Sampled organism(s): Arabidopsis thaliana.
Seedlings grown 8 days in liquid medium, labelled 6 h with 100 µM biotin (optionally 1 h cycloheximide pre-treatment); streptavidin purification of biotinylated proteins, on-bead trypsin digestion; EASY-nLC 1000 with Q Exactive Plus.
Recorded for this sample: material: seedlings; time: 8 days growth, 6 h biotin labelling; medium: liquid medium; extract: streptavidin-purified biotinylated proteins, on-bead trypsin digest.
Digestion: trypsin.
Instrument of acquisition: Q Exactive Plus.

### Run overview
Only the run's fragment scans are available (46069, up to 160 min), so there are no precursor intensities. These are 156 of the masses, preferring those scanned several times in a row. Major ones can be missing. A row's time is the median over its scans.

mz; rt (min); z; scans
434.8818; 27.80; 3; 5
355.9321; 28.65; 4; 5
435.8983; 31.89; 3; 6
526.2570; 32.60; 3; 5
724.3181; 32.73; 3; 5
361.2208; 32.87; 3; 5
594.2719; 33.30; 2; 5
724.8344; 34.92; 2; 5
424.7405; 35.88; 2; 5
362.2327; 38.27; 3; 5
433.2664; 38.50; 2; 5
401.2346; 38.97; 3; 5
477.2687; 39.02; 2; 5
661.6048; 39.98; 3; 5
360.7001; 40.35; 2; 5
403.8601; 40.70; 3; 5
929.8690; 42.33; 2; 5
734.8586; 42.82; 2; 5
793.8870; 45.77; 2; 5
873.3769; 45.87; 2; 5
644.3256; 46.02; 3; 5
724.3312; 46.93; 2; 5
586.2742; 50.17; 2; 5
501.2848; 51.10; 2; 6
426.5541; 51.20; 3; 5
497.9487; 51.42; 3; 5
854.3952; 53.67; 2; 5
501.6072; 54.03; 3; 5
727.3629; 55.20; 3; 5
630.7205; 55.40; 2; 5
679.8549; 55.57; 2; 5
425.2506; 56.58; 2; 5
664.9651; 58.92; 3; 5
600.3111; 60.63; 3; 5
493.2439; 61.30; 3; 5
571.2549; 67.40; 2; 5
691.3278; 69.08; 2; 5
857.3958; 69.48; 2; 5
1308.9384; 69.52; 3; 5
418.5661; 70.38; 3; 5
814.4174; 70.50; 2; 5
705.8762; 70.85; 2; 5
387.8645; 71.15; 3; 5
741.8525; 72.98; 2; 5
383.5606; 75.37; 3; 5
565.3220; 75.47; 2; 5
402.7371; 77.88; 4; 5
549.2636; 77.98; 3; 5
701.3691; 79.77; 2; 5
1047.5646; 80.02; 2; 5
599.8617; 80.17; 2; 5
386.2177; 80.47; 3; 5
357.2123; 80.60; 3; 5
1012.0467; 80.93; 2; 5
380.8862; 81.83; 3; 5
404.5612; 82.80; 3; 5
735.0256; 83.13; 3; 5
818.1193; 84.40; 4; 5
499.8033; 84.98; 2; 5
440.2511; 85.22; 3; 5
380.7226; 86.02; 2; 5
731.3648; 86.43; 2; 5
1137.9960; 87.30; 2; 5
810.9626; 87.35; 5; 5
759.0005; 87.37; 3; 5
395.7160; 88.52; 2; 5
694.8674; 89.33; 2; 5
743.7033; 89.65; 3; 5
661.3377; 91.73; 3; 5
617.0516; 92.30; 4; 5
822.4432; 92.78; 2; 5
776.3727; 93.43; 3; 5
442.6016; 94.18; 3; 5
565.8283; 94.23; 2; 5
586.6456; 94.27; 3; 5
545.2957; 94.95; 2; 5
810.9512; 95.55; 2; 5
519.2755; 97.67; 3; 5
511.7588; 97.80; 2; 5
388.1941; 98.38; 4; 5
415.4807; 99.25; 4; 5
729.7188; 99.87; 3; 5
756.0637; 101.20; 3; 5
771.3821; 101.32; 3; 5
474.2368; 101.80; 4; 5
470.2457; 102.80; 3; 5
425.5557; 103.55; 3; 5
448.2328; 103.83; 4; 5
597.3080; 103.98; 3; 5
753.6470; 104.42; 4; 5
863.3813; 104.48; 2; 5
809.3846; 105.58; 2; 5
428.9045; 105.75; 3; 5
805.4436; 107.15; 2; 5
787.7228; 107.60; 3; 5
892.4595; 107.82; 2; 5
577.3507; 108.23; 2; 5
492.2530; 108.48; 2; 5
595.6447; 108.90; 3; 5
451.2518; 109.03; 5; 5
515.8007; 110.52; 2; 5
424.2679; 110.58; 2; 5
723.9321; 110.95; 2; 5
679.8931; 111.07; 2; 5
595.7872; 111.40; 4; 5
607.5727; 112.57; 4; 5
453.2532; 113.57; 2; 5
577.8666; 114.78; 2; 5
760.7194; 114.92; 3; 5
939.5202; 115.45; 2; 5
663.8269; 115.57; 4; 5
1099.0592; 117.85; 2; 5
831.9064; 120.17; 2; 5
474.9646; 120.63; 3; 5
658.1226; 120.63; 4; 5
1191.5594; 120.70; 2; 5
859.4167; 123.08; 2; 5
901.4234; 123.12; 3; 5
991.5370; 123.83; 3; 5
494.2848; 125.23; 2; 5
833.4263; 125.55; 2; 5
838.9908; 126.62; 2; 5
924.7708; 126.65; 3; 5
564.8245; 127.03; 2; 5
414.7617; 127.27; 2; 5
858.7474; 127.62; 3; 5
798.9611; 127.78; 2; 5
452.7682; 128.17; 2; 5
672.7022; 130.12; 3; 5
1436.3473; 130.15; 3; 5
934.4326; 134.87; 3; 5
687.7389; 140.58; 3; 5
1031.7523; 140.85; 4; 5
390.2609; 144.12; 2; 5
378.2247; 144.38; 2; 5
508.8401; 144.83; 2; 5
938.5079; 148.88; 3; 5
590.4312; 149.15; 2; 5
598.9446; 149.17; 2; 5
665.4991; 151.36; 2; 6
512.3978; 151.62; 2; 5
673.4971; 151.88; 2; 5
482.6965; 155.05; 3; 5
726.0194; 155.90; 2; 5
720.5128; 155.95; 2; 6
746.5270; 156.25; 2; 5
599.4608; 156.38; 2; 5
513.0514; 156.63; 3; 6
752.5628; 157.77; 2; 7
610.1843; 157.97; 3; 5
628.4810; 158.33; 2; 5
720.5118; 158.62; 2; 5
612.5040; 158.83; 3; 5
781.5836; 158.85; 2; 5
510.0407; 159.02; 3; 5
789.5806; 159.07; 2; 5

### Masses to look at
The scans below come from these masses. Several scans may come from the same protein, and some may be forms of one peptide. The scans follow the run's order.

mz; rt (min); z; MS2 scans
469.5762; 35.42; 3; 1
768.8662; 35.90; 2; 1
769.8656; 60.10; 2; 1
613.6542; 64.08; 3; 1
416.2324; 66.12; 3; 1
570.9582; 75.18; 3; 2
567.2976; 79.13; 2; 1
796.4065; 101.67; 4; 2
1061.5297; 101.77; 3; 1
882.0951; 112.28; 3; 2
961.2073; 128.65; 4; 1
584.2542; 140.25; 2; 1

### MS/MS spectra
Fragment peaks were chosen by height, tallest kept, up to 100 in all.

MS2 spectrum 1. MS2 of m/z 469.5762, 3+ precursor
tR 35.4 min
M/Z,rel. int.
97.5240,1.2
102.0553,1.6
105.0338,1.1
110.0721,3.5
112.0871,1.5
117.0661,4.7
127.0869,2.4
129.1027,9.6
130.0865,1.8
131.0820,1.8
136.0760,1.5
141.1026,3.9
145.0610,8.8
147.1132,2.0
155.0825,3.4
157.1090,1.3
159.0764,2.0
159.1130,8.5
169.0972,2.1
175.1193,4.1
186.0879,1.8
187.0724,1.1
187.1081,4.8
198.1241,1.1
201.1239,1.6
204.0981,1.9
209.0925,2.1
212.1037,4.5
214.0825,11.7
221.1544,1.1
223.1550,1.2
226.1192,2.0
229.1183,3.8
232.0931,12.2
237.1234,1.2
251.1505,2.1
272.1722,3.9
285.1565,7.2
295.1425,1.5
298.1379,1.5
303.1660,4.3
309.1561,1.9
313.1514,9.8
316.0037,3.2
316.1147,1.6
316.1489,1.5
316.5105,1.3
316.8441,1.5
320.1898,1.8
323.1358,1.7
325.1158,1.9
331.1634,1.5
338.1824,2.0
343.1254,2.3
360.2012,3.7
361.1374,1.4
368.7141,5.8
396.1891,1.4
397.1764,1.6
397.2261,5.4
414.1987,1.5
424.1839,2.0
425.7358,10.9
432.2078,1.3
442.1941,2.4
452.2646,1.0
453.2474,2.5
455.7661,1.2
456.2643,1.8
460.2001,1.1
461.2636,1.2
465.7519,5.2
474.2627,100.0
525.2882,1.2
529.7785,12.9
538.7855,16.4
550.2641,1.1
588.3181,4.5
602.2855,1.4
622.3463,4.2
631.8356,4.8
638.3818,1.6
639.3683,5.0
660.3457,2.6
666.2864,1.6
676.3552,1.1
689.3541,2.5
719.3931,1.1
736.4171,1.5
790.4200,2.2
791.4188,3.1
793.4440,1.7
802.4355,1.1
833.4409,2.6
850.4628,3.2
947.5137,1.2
Assignments: 175.1193 is y1 | 272.1722 is y2 | 639.3683 is y6 | 320.1898 is y6^2 | 736.4171 is y7 | 368.7141 is y7^2 | 793.4440 is y8 | 397.2261 is y8^2 | 850.4628 is y9 | 425.7358 is y9^2 | 947.5137 is y10 | 474.2627 is y10^2 | 538.7855 is y11^2 | 588.3181 is y12^2 | 631.8356 is y13^2 | 660.3457 is y14^2 | 145.0610 is b2 | 232.0931 is b3 | 331.1634 is b4 | 460.2001 is b5 | 157.1090 is y1-18 | 525.2882 is y5-17 | 622.3463 is y6-17 | 719.3931 is y7-17 | 360.2012 is y7-17^2 | 833.4409 is y9-17 | 465.7519 is y10-17^2 | 529.7785 is y11-18^2 | 214.0825 is b3-18 | 313.1514 is b4-18 | 442.1941 is b5-18 | 117.0661 is a2 | 204.0981 is a3 | 303.1660 is a4 | 432.2078 is a5 | 127.0869 is internal PG-28 | 155.0825 is internal PG | 159.1130 is internal SV-28 | 169.0972 is internal SV-18 | 187.1081 is internal SV | 201.1239 is internal VE-28 | 212.1037 is internal PGG | 229.1183 is internal VE | 298.1379 is internal SVE-18 | 309.1561 is internal PGGP | 316.1489 is internal SVE | 102.0553 is Imm-E | 112.0871 is Imm-R-17
Leading candidate: SGSVEPGGPPGGRPR (0.99)
Source protein: Flocculation FLO11-like protein (AXX17_At2g37080, A0A178VZ51)

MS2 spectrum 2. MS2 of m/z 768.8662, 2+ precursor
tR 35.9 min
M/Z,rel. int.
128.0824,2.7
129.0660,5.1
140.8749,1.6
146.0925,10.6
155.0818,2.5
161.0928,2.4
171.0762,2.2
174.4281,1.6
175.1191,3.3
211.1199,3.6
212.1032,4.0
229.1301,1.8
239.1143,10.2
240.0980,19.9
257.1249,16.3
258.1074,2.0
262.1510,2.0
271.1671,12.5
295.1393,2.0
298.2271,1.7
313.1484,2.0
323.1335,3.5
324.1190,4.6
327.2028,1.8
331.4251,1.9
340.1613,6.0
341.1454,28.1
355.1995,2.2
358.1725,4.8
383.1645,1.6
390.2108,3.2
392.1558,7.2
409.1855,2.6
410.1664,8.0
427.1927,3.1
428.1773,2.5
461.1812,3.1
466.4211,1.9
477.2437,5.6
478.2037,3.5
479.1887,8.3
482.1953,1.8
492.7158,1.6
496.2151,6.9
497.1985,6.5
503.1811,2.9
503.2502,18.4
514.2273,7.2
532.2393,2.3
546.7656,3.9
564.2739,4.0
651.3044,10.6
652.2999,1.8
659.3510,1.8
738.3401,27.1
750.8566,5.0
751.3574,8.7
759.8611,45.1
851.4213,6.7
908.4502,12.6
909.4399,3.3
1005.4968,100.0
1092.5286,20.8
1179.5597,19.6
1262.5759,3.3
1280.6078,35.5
Assignments: 175.1191 is y1 | 262.1510 is y2 | 390.2108 is y4 | 477.2437 is y5 | 564.2739 is y6 | 651.3044 is y7 | 738.3401 is y8 | 851.4213 is y9 | 908.4502 is y10 | 1005.4968 is y11 | 503.2502 is y11^2 | 1092.5286 is y12 | 546.7656 is y12^2 | 1179.5597 is y13 | 1280.6078 is y14 | 257.1249 is b2 | 358.1725 is b3 | 532.2393 is b5 | 239.1143 is b2-18 | 240.0980 is b2-17 | 340.1613 is b3-18 | 341.1454 is b3-17 | 427.1927 is b4-18 | 428.1773 is b4-17 | 514.2273 is b5-18 | 229.1301 is a2 | 759.8611 is parent-18^2 | 129.0660 is internal GA | 155.0818 is internal PG | 355.1995 is internal SPGL
Leading candidate: QQTSSPGLSSSSGASR (0.99)
Source protein: Flocculation FLO11-like protein (AXX17_At2g37080, A0A178VZ51)

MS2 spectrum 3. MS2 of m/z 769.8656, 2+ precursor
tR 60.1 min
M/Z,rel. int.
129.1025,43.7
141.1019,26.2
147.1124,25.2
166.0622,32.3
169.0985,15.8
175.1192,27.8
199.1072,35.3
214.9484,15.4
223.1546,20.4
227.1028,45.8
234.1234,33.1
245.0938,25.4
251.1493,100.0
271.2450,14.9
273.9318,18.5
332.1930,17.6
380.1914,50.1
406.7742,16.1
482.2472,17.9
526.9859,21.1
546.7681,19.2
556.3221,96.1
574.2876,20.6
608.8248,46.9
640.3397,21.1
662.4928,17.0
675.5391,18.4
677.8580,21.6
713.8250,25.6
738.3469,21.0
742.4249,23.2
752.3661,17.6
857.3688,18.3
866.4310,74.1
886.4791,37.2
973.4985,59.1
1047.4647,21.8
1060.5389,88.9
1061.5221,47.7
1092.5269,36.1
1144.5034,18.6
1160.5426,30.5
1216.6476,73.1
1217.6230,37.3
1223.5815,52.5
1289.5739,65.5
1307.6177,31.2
Assignments: 175.1192 is y1 | 556.3221 is y5 | 742.4249 is y7 | 886.4791 is y9 | 973.4985 is y10 | 1060.5389 is y11 | 1223.5815 is y12 | 169.0985 is b2 | 141.1019 is a2
Leading candidate: APM[Oxidation]YSSGSSVPAVNR (0.99)
Source protein: Flocculation FLO11-like protein (AXX17_At2g37080, A0A178VZ51)
Probable co-eluting peptide: LHELNEEDDLGQK, 2+, precursor 770.37. Ions: 147.1124 is y1 | 251.1493 is b2 | 332.1930 is y3 | 380.1914 is b3 | 1047.4647 is y9 | 1160.5426 is y10

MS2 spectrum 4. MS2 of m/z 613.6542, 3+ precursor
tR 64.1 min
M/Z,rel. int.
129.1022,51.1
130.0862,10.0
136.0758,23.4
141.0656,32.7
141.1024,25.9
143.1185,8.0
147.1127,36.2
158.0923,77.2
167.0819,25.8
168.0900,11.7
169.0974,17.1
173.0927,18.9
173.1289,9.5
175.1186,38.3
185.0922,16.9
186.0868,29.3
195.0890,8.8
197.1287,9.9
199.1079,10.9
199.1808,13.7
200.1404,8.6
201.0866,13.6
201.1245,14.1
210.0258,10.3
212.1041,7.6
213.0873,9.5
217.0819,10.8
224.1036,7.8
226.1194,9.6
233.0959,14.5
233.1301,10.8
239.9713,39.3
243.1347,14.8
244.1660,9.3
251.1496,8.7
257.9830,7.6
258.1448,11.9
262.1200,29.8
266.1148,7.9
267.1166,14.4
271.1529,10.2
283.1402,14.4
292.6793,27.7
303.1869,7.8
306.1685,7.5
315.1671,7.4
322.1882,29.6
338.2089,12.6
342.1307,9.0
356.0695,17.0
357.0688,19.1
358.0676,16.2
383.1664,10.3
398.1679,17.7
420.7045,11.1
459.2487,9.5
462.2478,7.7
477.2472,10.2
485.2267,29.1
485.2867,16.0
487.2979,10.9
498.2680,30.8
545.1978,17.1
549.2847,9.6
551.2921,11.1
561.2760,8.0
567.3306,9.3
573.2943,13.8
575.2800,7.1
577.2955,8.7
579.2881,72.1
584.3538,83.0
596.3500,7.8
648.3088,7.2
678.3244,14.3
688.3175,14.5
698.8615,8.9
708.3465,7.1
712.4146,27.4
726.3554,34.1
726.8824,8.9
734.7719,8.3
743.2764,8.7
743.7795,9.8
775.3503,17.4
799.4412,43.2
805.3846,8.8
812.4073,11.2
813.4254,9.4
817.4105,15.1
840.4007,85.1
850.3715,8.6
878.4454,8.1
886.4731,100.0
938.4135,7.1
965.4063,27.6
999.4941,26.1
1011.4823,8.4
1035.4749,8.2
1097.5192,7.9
Assignments: 147.1127 is y1 | 487.2979 is y4 | 584.3538 is y5 | 292.6793 is y5^2 | 712.4146 is y7 | 799.4412 is y8 | 886.4731 is y9 | 195.0890 is b2 | 383.1664 is b4 | 579.2881 is b6 | 726.3554 is b7 | 840.4007 is b8 | 420.7045 is b8^2 | 477.2472 is b9^2 | 129.1022 is y1-18 | 130.0862 is y1-17 | 567.3306 is y5-17 | 561.2760 is b6-18 | 708.3465 is b7-18 | 551.2921 is a6 | 812.4073 is a8 | 226.1194 is internal GAP | 315.1671 is internal NIS
Leading candidate: HGTSPVFNISSGAPPSRK (0.99)
Source protein: Flocculation FLO11-like protein (AXX17_At2g37080, A0A178VZ51)

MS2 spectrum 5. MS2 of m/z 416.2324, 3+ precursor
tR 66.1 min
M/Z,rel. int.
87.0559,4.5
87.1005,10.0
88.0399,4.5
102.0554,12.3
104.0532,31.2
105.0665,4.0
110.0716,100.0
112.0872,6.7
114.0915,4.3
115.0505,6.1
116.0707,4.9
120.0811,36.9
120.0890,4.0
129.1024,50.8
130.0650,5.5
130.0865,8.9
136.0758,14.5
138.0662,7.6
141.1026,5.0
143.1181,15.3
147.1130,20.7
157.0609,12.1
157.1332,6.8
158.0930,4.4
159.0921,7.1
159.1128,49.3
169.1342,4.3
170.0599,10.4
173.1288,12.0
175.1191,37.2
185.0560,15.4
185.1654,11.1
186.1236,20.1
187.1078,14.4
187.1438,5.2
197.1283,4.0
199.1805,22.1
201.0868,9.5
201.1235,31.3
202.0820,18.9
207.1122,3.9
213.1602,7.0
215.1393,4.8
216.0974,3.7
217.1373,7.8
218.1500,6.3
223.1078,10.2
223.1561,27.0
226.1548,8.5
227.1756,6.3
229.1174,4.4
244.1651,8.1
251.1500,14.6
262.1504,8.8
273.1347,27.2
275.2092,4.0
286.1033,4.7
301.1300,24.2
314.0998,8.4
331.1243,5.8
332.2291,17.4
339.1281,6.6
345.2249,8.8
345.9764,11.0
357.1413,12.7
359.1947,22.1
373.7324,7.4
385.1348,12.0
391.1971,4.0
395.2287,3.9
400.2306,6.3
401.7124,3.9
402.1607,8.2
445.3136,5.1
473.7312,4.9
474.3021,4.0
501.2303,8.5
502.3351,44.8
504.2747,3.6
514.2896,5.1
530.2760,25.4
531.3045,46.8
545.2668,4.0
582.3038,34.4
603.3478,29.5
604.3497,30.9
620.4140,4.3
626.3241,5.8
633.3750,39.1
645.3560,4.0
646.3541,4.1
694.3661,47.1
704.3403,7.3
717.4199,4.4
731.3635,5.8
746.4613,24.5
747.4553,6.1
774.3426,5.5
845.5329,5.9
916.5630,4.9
Assignments: 147.1130 is y1 | 275.2092 is y2 | 332.2291 is y3 | 445.3136 is y4 | 502.3351 is y5 | 633.3750 is y6 | 746.4613 is y7 | 373.7324 is y7^2 | 845.5329 is y8 | 916.5630 is y9 | 202.0820 is b2 | 331.1243 is b3 | 402.1607 is b4 | 501.2303 is b5 | 129.1024 is y1-18 | 130.0865 is y1-17 | 185.0560 is b2-17 | 314.0998 is b3-17 | 385.1348 is b4-17 | 87.0559 is Imm-N | 102.0554 is Imm-E | 104.0532 is Imm-M
Leading candidate: SNEAVLMGIGKK (0.99)
Source protein: Eukaryotic translation initiation factor isoform 4E (EIF(ISO)4E, O04663)

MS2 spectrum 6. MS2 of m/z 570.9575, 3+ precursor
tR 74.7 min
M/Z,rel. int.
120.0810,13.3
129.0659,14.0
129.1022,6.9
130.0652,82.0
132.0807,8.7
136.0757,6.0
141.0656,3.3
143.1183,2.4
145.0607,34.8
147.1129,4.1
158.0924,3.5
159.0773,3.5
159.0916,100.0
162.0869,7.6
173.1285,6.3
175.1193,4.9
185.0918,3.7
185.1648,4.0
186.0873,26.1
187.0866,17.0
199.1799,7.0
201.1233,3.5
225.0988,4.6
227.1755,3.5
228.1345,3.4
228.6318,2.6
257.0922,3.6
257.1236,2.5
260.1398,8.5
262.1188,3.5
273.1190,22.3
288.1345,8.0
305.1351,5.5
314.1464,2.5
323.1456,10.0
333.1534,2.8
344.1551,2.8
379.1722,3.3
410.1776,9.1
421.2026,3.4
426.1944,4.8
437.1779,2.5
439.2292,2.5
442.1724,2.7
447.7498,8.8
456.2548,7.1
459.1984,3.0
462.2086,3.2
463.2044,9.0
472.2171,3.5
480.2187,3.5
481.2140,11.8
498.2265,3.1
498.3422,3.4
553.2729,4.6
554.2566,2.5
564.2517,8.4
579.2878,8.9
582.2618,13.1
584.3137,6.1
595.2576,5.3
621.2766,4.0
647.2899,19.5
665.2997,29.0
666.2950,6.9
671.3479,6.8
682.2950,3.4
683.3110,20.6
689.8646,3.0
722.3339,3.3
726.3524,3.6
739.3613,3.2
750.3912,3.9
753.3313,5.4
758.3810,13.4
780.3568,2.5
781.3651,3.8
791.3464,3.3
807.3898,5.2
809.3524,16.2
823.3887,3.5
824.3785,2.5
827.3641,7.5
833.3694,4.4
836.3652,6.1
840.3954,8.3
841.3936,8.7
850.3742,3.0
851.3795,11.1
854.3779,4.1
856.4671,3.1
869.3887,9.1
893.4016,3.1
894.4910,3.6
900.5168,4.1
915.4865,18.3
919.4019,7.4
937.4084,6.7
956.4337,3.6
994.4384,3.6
Relative to scan 4, the neutral mass is about 128.09 Da lighter. Shared peaks include that scan's b6, b7 and b8. Shifted by that mass, divided by the ion's charge: that scan's y5 to 456.2548 (y4 here), y5^2 to 228.6318 (y4^2 here), y7 to 584.3137 (y6 here), y8 to 671.3479 (y7 here), y9 to 758.3810 (y8 here).
Assignments: 175.1193 is y1 | 456.2548 is y4 | 228.6318 is y4^2 | 584.3137 is y6 | 671.3479 is y7 | 758.3810 is y8 | 480.2187 is b5 | 579.2878 is b6 | 726.3524 is b7 | 840.3954 is b8 | 158.0924 is y1-17 | 439.2292 is y4-17 | 462.2086 is b5-18 | 120.0810 is Imm-F | 841.3936 is b8 13C
Leading candidate: HGTSPVFNISSGAPPSR (0.90)
Source protein: Flocculation FLO11-like protein (AXX17_At2g37080, A0A178VZ51)

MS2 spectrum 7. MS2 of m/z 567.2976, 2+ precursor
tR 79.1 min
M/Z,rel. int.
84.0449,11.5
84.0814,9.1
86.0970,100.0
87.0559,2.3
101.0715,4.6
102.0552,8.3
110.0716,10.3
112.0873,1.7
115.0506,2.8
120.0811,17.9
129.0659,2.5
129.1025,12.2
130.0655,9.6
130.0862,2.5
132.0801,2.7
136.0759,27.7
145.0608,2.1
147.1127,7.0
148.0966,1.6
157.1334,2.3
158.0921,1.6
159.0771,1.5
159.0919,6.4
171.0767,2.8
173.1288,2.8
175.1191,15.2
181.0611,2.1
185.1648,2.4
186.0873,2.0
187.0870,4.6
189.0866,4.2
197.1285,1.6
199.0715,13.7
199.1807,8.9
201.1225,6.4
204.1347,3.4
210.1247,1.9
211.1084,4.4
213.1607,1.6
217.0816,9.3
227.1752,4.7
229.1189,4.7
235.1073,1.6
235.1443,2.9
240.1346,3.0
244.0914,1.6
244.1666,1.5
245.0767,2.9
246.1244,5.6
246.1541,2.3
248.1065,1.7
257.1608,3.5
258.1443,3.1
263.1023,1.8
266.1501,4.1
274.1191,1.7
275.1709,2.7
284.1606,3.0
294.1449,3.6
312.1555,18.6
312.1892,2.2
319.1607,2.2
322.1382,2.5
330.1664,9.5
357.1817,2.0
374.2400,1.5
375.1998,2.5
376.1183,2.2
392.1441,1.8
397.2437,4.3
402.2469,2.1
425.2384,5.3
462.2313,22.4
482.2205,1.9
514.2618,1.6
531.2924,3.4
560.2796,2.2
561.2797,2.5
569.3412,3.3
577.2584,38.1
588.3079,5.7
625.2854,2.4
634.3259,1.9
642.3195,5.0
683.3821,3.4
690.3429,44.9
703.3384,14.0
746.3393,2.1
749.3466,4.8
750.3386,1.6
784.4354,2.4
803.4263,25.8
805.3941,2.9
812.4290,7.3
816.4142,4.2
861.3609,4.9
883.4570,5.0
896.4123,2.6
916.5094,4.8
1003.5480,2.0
Assignments: 175.1191 is y1 | 375.1998 is y3 | 462.2313 is y4 | 577.2584 is y5 | 690.3429 is y6 | 803.4263 is y7 | 916.5094 is y8 | 1003.5480 is y9 | 217.0816 is b2 | 330.1664 is b3 | 158.0921 is y1-17 | 199.0715 is b2-18 | 312.1555 is b3-18 | 425.2384 is b4-18 | 102.0552 is a1 | 189.0866 is a2 | 159.0771 is internal SA | 173.1288 is internal SL-28 | 199.1807 is internal LL-28 | 201.1225 is internal SL | 227.1752 is internal LL | 229.1189 is internal LD | 84.0449 is Imm-E-18 | 86.0970 is Imm-L/I | 112.0873 is Imm-R-17
Leading candidate: ESLLLDSAER at M+1 (0.99)
Source protein: Flocculation FLO11-like protein (AXX17_At2g37080, A0A178VZ51)

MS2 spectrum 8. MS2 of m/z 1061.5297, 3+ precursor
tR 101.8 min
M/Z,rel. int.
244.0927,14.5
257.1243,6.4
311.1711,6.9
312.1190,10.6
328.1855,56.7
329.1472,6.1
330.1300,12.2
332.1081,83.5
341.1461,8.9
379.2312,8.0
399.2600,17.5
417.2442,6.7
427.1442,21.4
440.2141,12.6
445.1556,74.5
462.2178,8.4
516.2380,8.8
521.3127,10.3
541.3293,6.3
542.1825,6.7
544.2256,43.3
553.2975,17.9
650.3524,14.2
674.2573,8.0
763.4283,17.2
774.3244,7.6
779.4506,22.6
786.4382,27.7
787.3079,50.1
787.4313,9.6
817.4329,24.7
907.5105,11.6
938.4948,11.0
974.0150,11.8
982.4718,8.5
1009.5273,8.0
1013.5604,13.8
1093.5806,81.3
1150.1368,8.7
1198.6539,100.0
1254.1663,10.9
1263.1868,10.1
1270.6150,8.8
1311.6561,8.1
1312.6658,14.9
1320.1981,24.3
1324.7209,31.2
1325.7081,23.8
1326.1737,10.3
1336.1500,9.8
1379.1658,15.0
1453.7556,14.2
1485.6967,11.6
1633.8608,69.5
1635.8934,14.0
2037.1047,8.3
Assignments: 417.2442 is y3 | 779.4506 is y6 | 907.5105 is y7 | 1633.8608 is y14 | 817.4329 is y14^2 | 938.4948 is y16^2 | 974.0150 is y17^2 | 1009.5273 is y18^2 | 1093.5806 is y20^2 | 1150.1368 is y21^2 | 1198.6539 is y22^2 | 1263.1868 is y23^2 | 1320.1981 is y24^2 | 330.1300 is b3 | 445.1556 is b4 | 544.2256 is b5 | 787.3079 is b7 | 1254.1663 is y23-18^2 | 312.1190 is b3-18 | 427.1442 is b4-18 | 244.0927 is internal NE | 311.1711 is internal PAAA | 329.1472 is internal DVN | 332.1081 is internal TDD | 341.1461 is internal NEP | 379.2312 is internal PLPA | 440.2141 is internal VNEP | 553.2975 is internal PAAAEL
Leading candidate: [Acetyl]-ATDDVNEPLPAAAELPATEAEKQPHKLER (0.90)
Source protein: Eukaryotic translation initiation factor isoform 4E (EIF(ISO)4E, O04663)

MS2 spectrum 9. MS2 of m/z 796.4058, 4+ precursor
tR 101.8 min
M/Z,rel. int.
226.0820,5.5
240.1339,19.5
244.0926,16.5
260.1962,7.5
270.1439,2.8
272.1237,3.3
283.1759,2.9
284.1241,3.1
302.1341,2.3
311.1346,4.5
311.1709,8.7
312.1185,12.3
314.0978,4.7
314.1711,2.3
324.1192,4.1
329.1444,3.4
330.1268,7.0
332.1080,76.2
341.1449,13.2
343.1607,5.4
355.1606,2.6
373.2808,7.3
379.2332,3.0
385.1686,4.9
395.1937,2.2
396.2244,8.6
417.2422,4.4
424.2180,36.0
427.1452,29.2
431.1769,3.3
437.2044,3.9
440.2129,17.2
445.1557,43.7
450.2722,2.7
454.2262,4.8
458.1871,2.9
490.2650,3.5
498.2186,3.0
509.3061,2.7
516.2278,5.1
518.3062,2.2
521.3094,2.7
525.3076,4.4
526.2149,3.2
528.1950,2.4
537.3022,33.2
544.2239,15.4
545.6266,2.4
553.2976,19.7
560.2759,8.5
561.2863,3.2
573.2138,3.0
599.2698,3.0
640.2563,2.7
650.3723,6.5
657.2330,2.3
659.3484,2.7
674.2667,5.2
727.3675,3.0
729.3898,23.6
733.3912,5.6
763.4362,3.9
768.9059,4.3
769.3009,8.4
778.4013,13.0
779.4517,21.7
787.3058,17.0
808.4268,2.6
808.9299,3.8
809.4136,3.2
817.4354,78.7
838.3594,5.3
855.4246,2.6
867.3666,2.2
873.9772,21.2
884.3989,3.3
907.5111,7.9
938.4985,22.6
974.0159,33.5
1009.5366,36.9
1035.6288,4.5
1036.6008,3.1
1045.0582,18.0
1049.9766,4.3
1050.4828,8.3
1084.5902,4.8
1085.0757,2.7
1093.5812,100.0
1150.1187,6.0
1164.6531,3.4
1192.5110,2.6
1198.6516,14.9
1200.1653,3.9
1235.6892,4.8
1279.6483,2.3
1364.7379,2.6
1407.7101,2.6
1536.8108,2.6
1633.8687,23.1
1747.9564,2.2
The same neutral mass as scan 8, in a different charge state and at about the same time. Shared peaks include that scan's y14, y14^2, y16^2, y17^2, y18^2, y20^2, y21^2 and y22^2.
Assignments: 417.2422 is y3 | 779.4517 is y6 | 907.5111 is y7 | 518.3062 is y8^2 | 1164.6531 is y9 | 1235.6892 is y10 | 1364.7379 is y11 | 733.3912 is y12^2 | 1536.8108 is y13 | 768.9059 is y13^2 | 1633.8687 is y14 | 817.4354 is y14^2 | 873.9772 is y15^2 | 938.4985 is y16^2 | 974.0159 is y17^2 | 1009.5366 is y18^2 | 1045.0582 is y19^2 | 1093.5812 is y20^2 | 729.3898 is y20^3 | 1150.1187 is y21^2 | 1198.6516 is y22^2 | 330.1268 is b3 | 445.1557 is b4 | 544.2239 is b5 | 787.3058 is b7 | 509.3061 is y8-18^2 | 808.4268 is y14-18^2 | 808.9299 is y14-17^2 | 1085.0757 is y20-17^2 | 312.1185 is b3-18 | 427.1452 is b4-18 | 526.2149 is b5-18 | 640.2563 is b6-18 | 769.3009 is b7-18 | 302.1341 is a3 | 516.2278 is a5 | 226.0820 is internal NE-18 | 240.1339 is internal PAA | 244.0926 is internal NE | 270.1439 is internal PAT | 272.1237 is internal AAE | 311.1709 is internal PAAA | 314.0978 is internal TDD-18 | 314.1711 is internal AEL | 329.1444 is internal DVN | 332.1080 is internal TDD | 341.1449 is internal NEP | 343.1607 is internal VNE | 379.2332 is internal PLPA | 431.1769 is internal TDDV | 440.2129 is internal VNEP | 450.2722 is internal PLPAA | 454.2262 is internal NEPL | 458.1871 is internal DVNE | 521.3094 is internal PLPAAA | 553.2976 is internal PAAAEL | 599.2698 is internal PATEAE
Leading candidate: [Acetyl]-ATDDVNEPLPAAAELPATEAEKQPHKLER (0.99)
Source protein: Eukaryotic translation initiation factor isoform 4E (EIF(ISO)4E, O04663)

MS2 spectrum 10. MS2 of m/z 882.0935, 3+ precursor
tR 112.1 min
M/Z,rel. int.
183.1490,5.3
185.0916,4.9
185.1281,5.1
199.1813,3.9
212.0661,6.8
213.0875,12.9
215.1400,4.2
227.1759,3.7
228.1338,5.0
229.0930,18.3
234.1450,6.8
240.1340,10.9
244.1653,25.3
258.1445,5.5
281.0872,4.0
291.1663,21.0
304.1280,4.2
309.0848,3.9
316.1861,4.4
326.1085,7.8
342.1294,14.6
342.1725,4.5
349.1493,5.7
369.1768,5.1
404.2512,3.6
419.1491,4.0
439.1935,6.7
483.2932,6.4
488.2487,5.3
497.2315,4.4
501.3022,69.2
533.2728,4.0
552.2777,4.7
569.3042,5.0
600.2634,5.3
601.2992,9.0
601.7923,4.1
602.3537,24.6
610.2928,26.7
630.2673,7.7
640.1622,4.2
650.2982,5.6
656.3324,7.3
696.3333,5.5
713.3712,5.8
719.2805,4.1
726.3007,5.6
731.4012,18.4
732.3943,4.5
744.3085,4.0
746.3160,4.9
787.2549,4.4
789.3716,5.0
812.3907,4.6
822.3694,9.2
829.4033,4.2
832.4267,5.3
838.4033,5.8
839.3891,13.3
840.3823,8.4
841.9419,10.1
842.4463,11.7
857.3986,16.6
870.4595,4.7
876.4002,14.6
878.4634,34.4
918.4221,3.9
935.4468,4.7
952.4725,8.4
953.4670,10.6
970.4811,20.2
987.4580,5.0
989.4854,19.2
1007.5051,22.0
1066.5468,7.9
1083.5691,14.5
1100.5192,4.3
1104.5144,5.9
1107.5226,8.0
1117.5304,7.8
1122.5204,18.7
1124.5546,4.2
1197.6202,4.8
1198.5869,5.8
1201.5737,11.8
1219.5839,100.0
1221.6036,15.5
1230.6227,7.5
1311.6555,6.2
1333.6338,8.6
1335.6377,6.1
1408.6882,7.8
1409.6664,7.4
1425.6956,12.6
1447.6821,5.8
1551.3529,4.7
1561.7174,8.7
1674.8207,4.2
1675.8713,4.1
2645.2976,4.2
Assignments: 234.1450 is y2 | 291.1663 is y3 | 404.2512 is y4 | 501.3022 is y5 | 602.3537 is y6 | 731.4012 is y7 | 878.4634 is y8 | 1007.5051 is y9 | 1122.5204 is y10 | 1219.5839 is y11 | 610.2928 is y11^2 | 1333.6338 is y12 | 1447.6821 is y13 | 1561.7174 is y14 | 1674.8207 is y15 | 258.1445 is b2 | 630.2673 is b5 | 744.3085 is b6 | 857.3986 is b7 | 970.4811 is b8 | 1083.5691 is b9 | 1197.6202 is b10 | 1311.6555 is b11 | 656.3324 is b11^2 | 1425.6956 is b12 | 483.2932 is y5-18 | 989.4854 is y9-18 | 1104.5144 is y10-18 | 1201.5737 is y11-18 | 601.2992 is y11-18^2 | 601.7923 is y11-17^2 | 240.1340 is b2-18 | 369.1768 is b3-18 | 185.0916 is b3-18^2 | 497.2315 is b4-18 | 726.3007 is b6-18 | 839.3891 is b7-18 | 840.3823 is b7-17 | 952.4725 is b8-18 | 953.4670 is b8-17 | 1066.5468 is b9-17 | 1408.6882 is b12-17 | 829.4033 is a7 | 199.1813 is internal LL-28 | 213.0875 is internal PD | 227.1759 is internal LL | 228.1338 is internal NL | 229.0930 is internal NN | 342.1294 is internal PDE
Leading candidate: EKEQDNLLLNNNPDEFETPLGSK (0.99)
Source protein: Flocculation FLO11-like protein (AXX17_At2g37080, A0A178VZ51)

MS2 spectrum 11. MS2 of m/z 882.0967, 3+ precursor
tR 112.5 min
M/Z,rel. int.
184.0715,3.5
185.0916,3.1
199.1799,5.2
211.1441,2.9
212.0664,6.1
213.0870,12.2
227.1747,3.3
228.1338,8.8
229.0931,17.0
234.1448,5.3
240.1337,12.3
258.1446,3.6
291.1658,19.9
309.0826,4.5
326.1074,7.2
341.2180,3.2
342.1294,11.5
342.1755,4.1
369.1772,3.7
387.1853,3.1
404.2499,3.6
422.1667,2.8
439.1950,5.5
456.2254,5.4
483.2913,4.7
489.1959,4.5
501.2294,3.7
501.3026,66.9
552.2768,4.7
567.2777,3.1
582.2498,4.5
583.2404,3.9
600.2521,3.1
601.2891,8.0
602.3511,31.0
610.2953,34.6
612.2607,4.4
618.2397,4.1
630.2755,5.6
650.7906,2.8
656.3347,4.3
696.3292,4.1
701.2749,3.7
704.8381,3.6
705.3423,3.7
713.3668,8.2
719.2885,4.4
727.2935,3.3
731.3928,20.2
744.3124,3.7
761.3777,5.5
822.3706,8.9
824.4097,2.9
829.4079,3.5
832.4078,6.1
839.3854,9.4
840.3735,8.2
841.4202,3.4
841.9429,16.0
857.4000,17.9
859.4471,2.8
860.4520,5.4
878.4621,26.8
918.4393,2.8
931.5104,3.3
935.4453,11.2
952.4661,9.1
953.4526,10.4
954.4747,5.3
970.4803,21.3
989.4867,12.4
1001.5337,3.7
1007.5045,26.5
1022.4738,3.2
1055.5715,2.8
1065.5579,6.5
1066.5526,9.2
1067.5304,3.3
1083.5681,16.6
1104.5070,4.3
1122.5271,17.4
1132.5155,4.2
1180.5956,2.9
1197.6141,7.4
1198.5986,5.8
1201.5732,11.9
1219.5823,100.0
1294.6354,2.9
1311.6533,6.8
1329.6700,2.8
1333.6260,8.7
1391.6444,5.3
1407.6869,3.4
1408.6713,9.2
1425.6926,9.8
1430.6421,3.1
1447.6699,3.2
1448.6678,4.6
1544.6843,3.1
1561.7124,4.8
The same precursor as scan 10 and at about the same time. The peaks in common include scan 10's y8, y9, y10, y11, y11^2, y12, y13 and y14.
Assignments: 234.1448 is y2 | 291.1658 is y3 | 404.2499 is y4 | 501.3026 is y5 | 602.3511 is y6 | 731.3928 is y7 | 878.4621 is y8 | 1007.5045 is y9 | 1122.5271 is y10 | 1219.5823 is y11 | 610.2953 is y11^2 | 1333.6260 is y12 | 1447.6699 is y13 | 1561.7124 is y14 | 258.1446 is b2 | 387.1853 is b3 | 630.2755 is b5 | 744.3124 is b6 | 857.4000 is b7 | 970.4803 is b8 | 1083.5681 is b9 | 1197.6141 is b10 | 1311.6533 is b11 | 656.3347 is b11^2 | 1425.6926 is b12 | 483.2913 is y5-18 | 860.4520 is y8-18 | 989.4867 is y9-18 | 1201.5732 is y11-18 | 601.2891 is y11-18^2 | 1430.6421 is y13-17 | 1544.6843 is y14-17 | 240.1337 is b2-18 | 369.1772 is b3-18 | 185.0916 is b3-18^2 | 612.2607 is b5-18 | 727.2935 is b6-17 | 839.3854 is b7-18 | 840.3735 is b7-17 | 952.4661 is b8-18 | 953.4526 is b8-17 | 1065.5579 is b9-18 | 1294.6354 is b11-17 | 1407.6869 is b12-18 | 1408.6713 is b12-17 | 704.8381 is b12-17^2 | 829.4079 is a7 | 1055.5715 is a9 | 199.1799 is internal LL-28 | 211.1441 is internal PL | 213.0870 is internal PD | 227.1747 is internal LL | 228.1338 is internal NL | 229.0931 is internal NN | 341.2180 is internal NLL | 342.1294 is internal PDE | 342.1755 is internal LNN | 489.1959 is internal PDEF | 501.2294 is internal KEQD | 618.2397 is internal PDEFE | 719.2885 is internal PDEFET | 705.3423 is b12-17^2 13C | 1448.6678 is y13 13C
Leading candidate: EKEQDNLLLNNNPDEFETPLGSK (0.99)
Source protein: Flocculation FLO11-like protein (AXX17_At2g37080, A0A178VZ51)

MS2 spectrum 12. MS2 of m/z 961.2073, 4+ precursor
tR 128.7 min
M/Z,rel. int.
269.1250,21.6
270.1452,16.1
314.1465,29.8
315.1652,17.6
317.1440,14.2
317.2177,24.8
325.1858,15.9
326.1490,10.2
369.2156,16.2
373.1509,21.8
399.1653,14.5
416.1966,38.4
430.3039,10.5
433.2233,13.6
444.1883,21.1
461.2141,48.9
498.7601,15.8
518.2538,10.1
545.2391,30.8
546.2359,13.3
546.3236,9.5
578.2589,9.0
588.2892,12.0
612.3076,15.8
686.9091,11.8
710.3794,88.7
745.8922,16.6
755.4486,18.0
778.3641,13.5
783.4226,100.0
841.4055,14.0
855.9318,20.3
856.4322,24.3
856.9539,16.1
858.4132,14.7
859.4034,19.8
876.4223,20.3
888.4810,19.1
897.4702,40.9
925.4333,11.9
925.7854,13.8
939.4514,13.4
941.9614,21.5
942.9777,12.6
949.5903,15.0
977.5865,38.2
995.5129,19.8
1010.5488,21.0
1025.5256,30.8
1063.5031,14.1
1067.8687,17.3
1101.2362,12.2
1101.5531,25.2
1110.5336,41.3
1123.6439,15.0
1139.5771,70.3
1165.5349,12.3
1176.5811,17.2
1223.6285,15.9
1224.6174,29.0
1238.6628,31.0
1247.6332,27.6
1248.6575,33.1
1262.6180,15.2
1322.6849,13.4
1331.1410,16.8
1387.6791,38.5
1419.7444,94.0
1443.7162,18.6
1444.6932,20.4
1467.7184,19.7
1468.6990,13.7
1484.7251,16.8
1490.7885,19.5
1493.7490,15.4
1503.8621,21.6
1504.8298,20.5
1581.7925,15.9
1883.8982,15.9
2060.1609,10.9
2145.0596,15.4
Assignments: nothing assigned
Leading candidate: no peptide assigned

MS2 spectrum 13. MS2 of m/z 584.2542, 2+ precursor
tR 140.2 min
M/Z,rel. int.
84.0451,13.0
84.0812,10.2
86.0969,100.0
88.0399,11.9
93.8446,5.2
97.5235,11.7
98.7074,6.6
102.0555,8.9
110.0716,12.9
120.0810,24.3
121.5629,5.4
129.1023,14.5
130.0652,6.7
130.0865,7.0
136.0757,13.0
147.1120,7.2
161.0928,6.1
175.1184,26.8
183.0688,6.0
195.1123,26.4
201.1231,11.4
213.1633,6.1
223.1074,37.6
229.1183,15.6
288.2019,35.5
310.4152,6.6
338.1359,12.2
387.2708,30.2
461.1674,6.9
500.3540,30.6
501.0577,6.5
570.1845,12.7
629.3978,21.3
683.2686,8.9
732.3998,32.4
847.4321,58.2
Assignments: nothing assigned
Leading candidate: unassigned

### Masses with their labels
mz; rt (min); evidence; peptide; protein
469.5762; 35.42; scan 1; SGSVEPGGPPGGRPR; Flocculation FLO11-like protein (A0A178VZ51)
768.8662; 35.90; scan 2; QQTSSPGLSSSSGASR; Flocculation FLO11-like protein (A0A178VZ51)
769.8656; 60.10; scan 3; APM[Oxidation]YSSGSSVPAVNR; Flocculation FLO11-like protein (A0A178VZ51)
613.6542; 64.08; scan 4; HGTSPVFNISSGAPPSRK; Flocculation FLO11-like protein (A0A178VZ51)
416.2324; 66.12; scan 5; SNEAVLMGIGKK; EIF(ISO)4E
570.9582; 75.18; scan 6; HGTSPVFNISSGAPPSR; Flocculation FLO11-like protein (A0A178VZ51)
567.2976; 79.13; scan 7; ESLLLDSAER at M+1; Flocculation FLO11-like protein (A0A178VZ51)
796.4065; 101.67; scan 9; [Acetyl]-ATDDVNEPLPAAAELPATEAEKQPHKLER; EIF(ISO)4E
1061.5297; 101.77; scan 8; [Acetyl]-ATDDVNEPLPAAAELPATEAEKQPHKLER; EIF(ISO)4E
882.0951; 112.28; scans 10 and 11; EKEQDNLLLNNNPDEFETPLGSK; Flocculation FLO11-like protein (A0A178VZ51)
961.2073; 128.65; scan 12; unlabelled; -
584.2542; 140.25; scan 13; unlabelled; -

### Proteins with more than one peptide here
- Scans 1, 2, 3, 4, 6, 7, 10 and 11: 7 peptides of Flocculation FLO11-like protein (AXX17_At2g37080, A0A178VZ51). These scans cover residues 9-18, 45-85, 159-174, 410-424 and 435-449 of its 607 residues.
- Scans 5, 8 and 9: 2 peptides of Eukaryotic translation initiation factor isoform 4E (EIF(ISO)4E, O04663). These scans cover residues 2-30 and 161-172 of its 198 residues.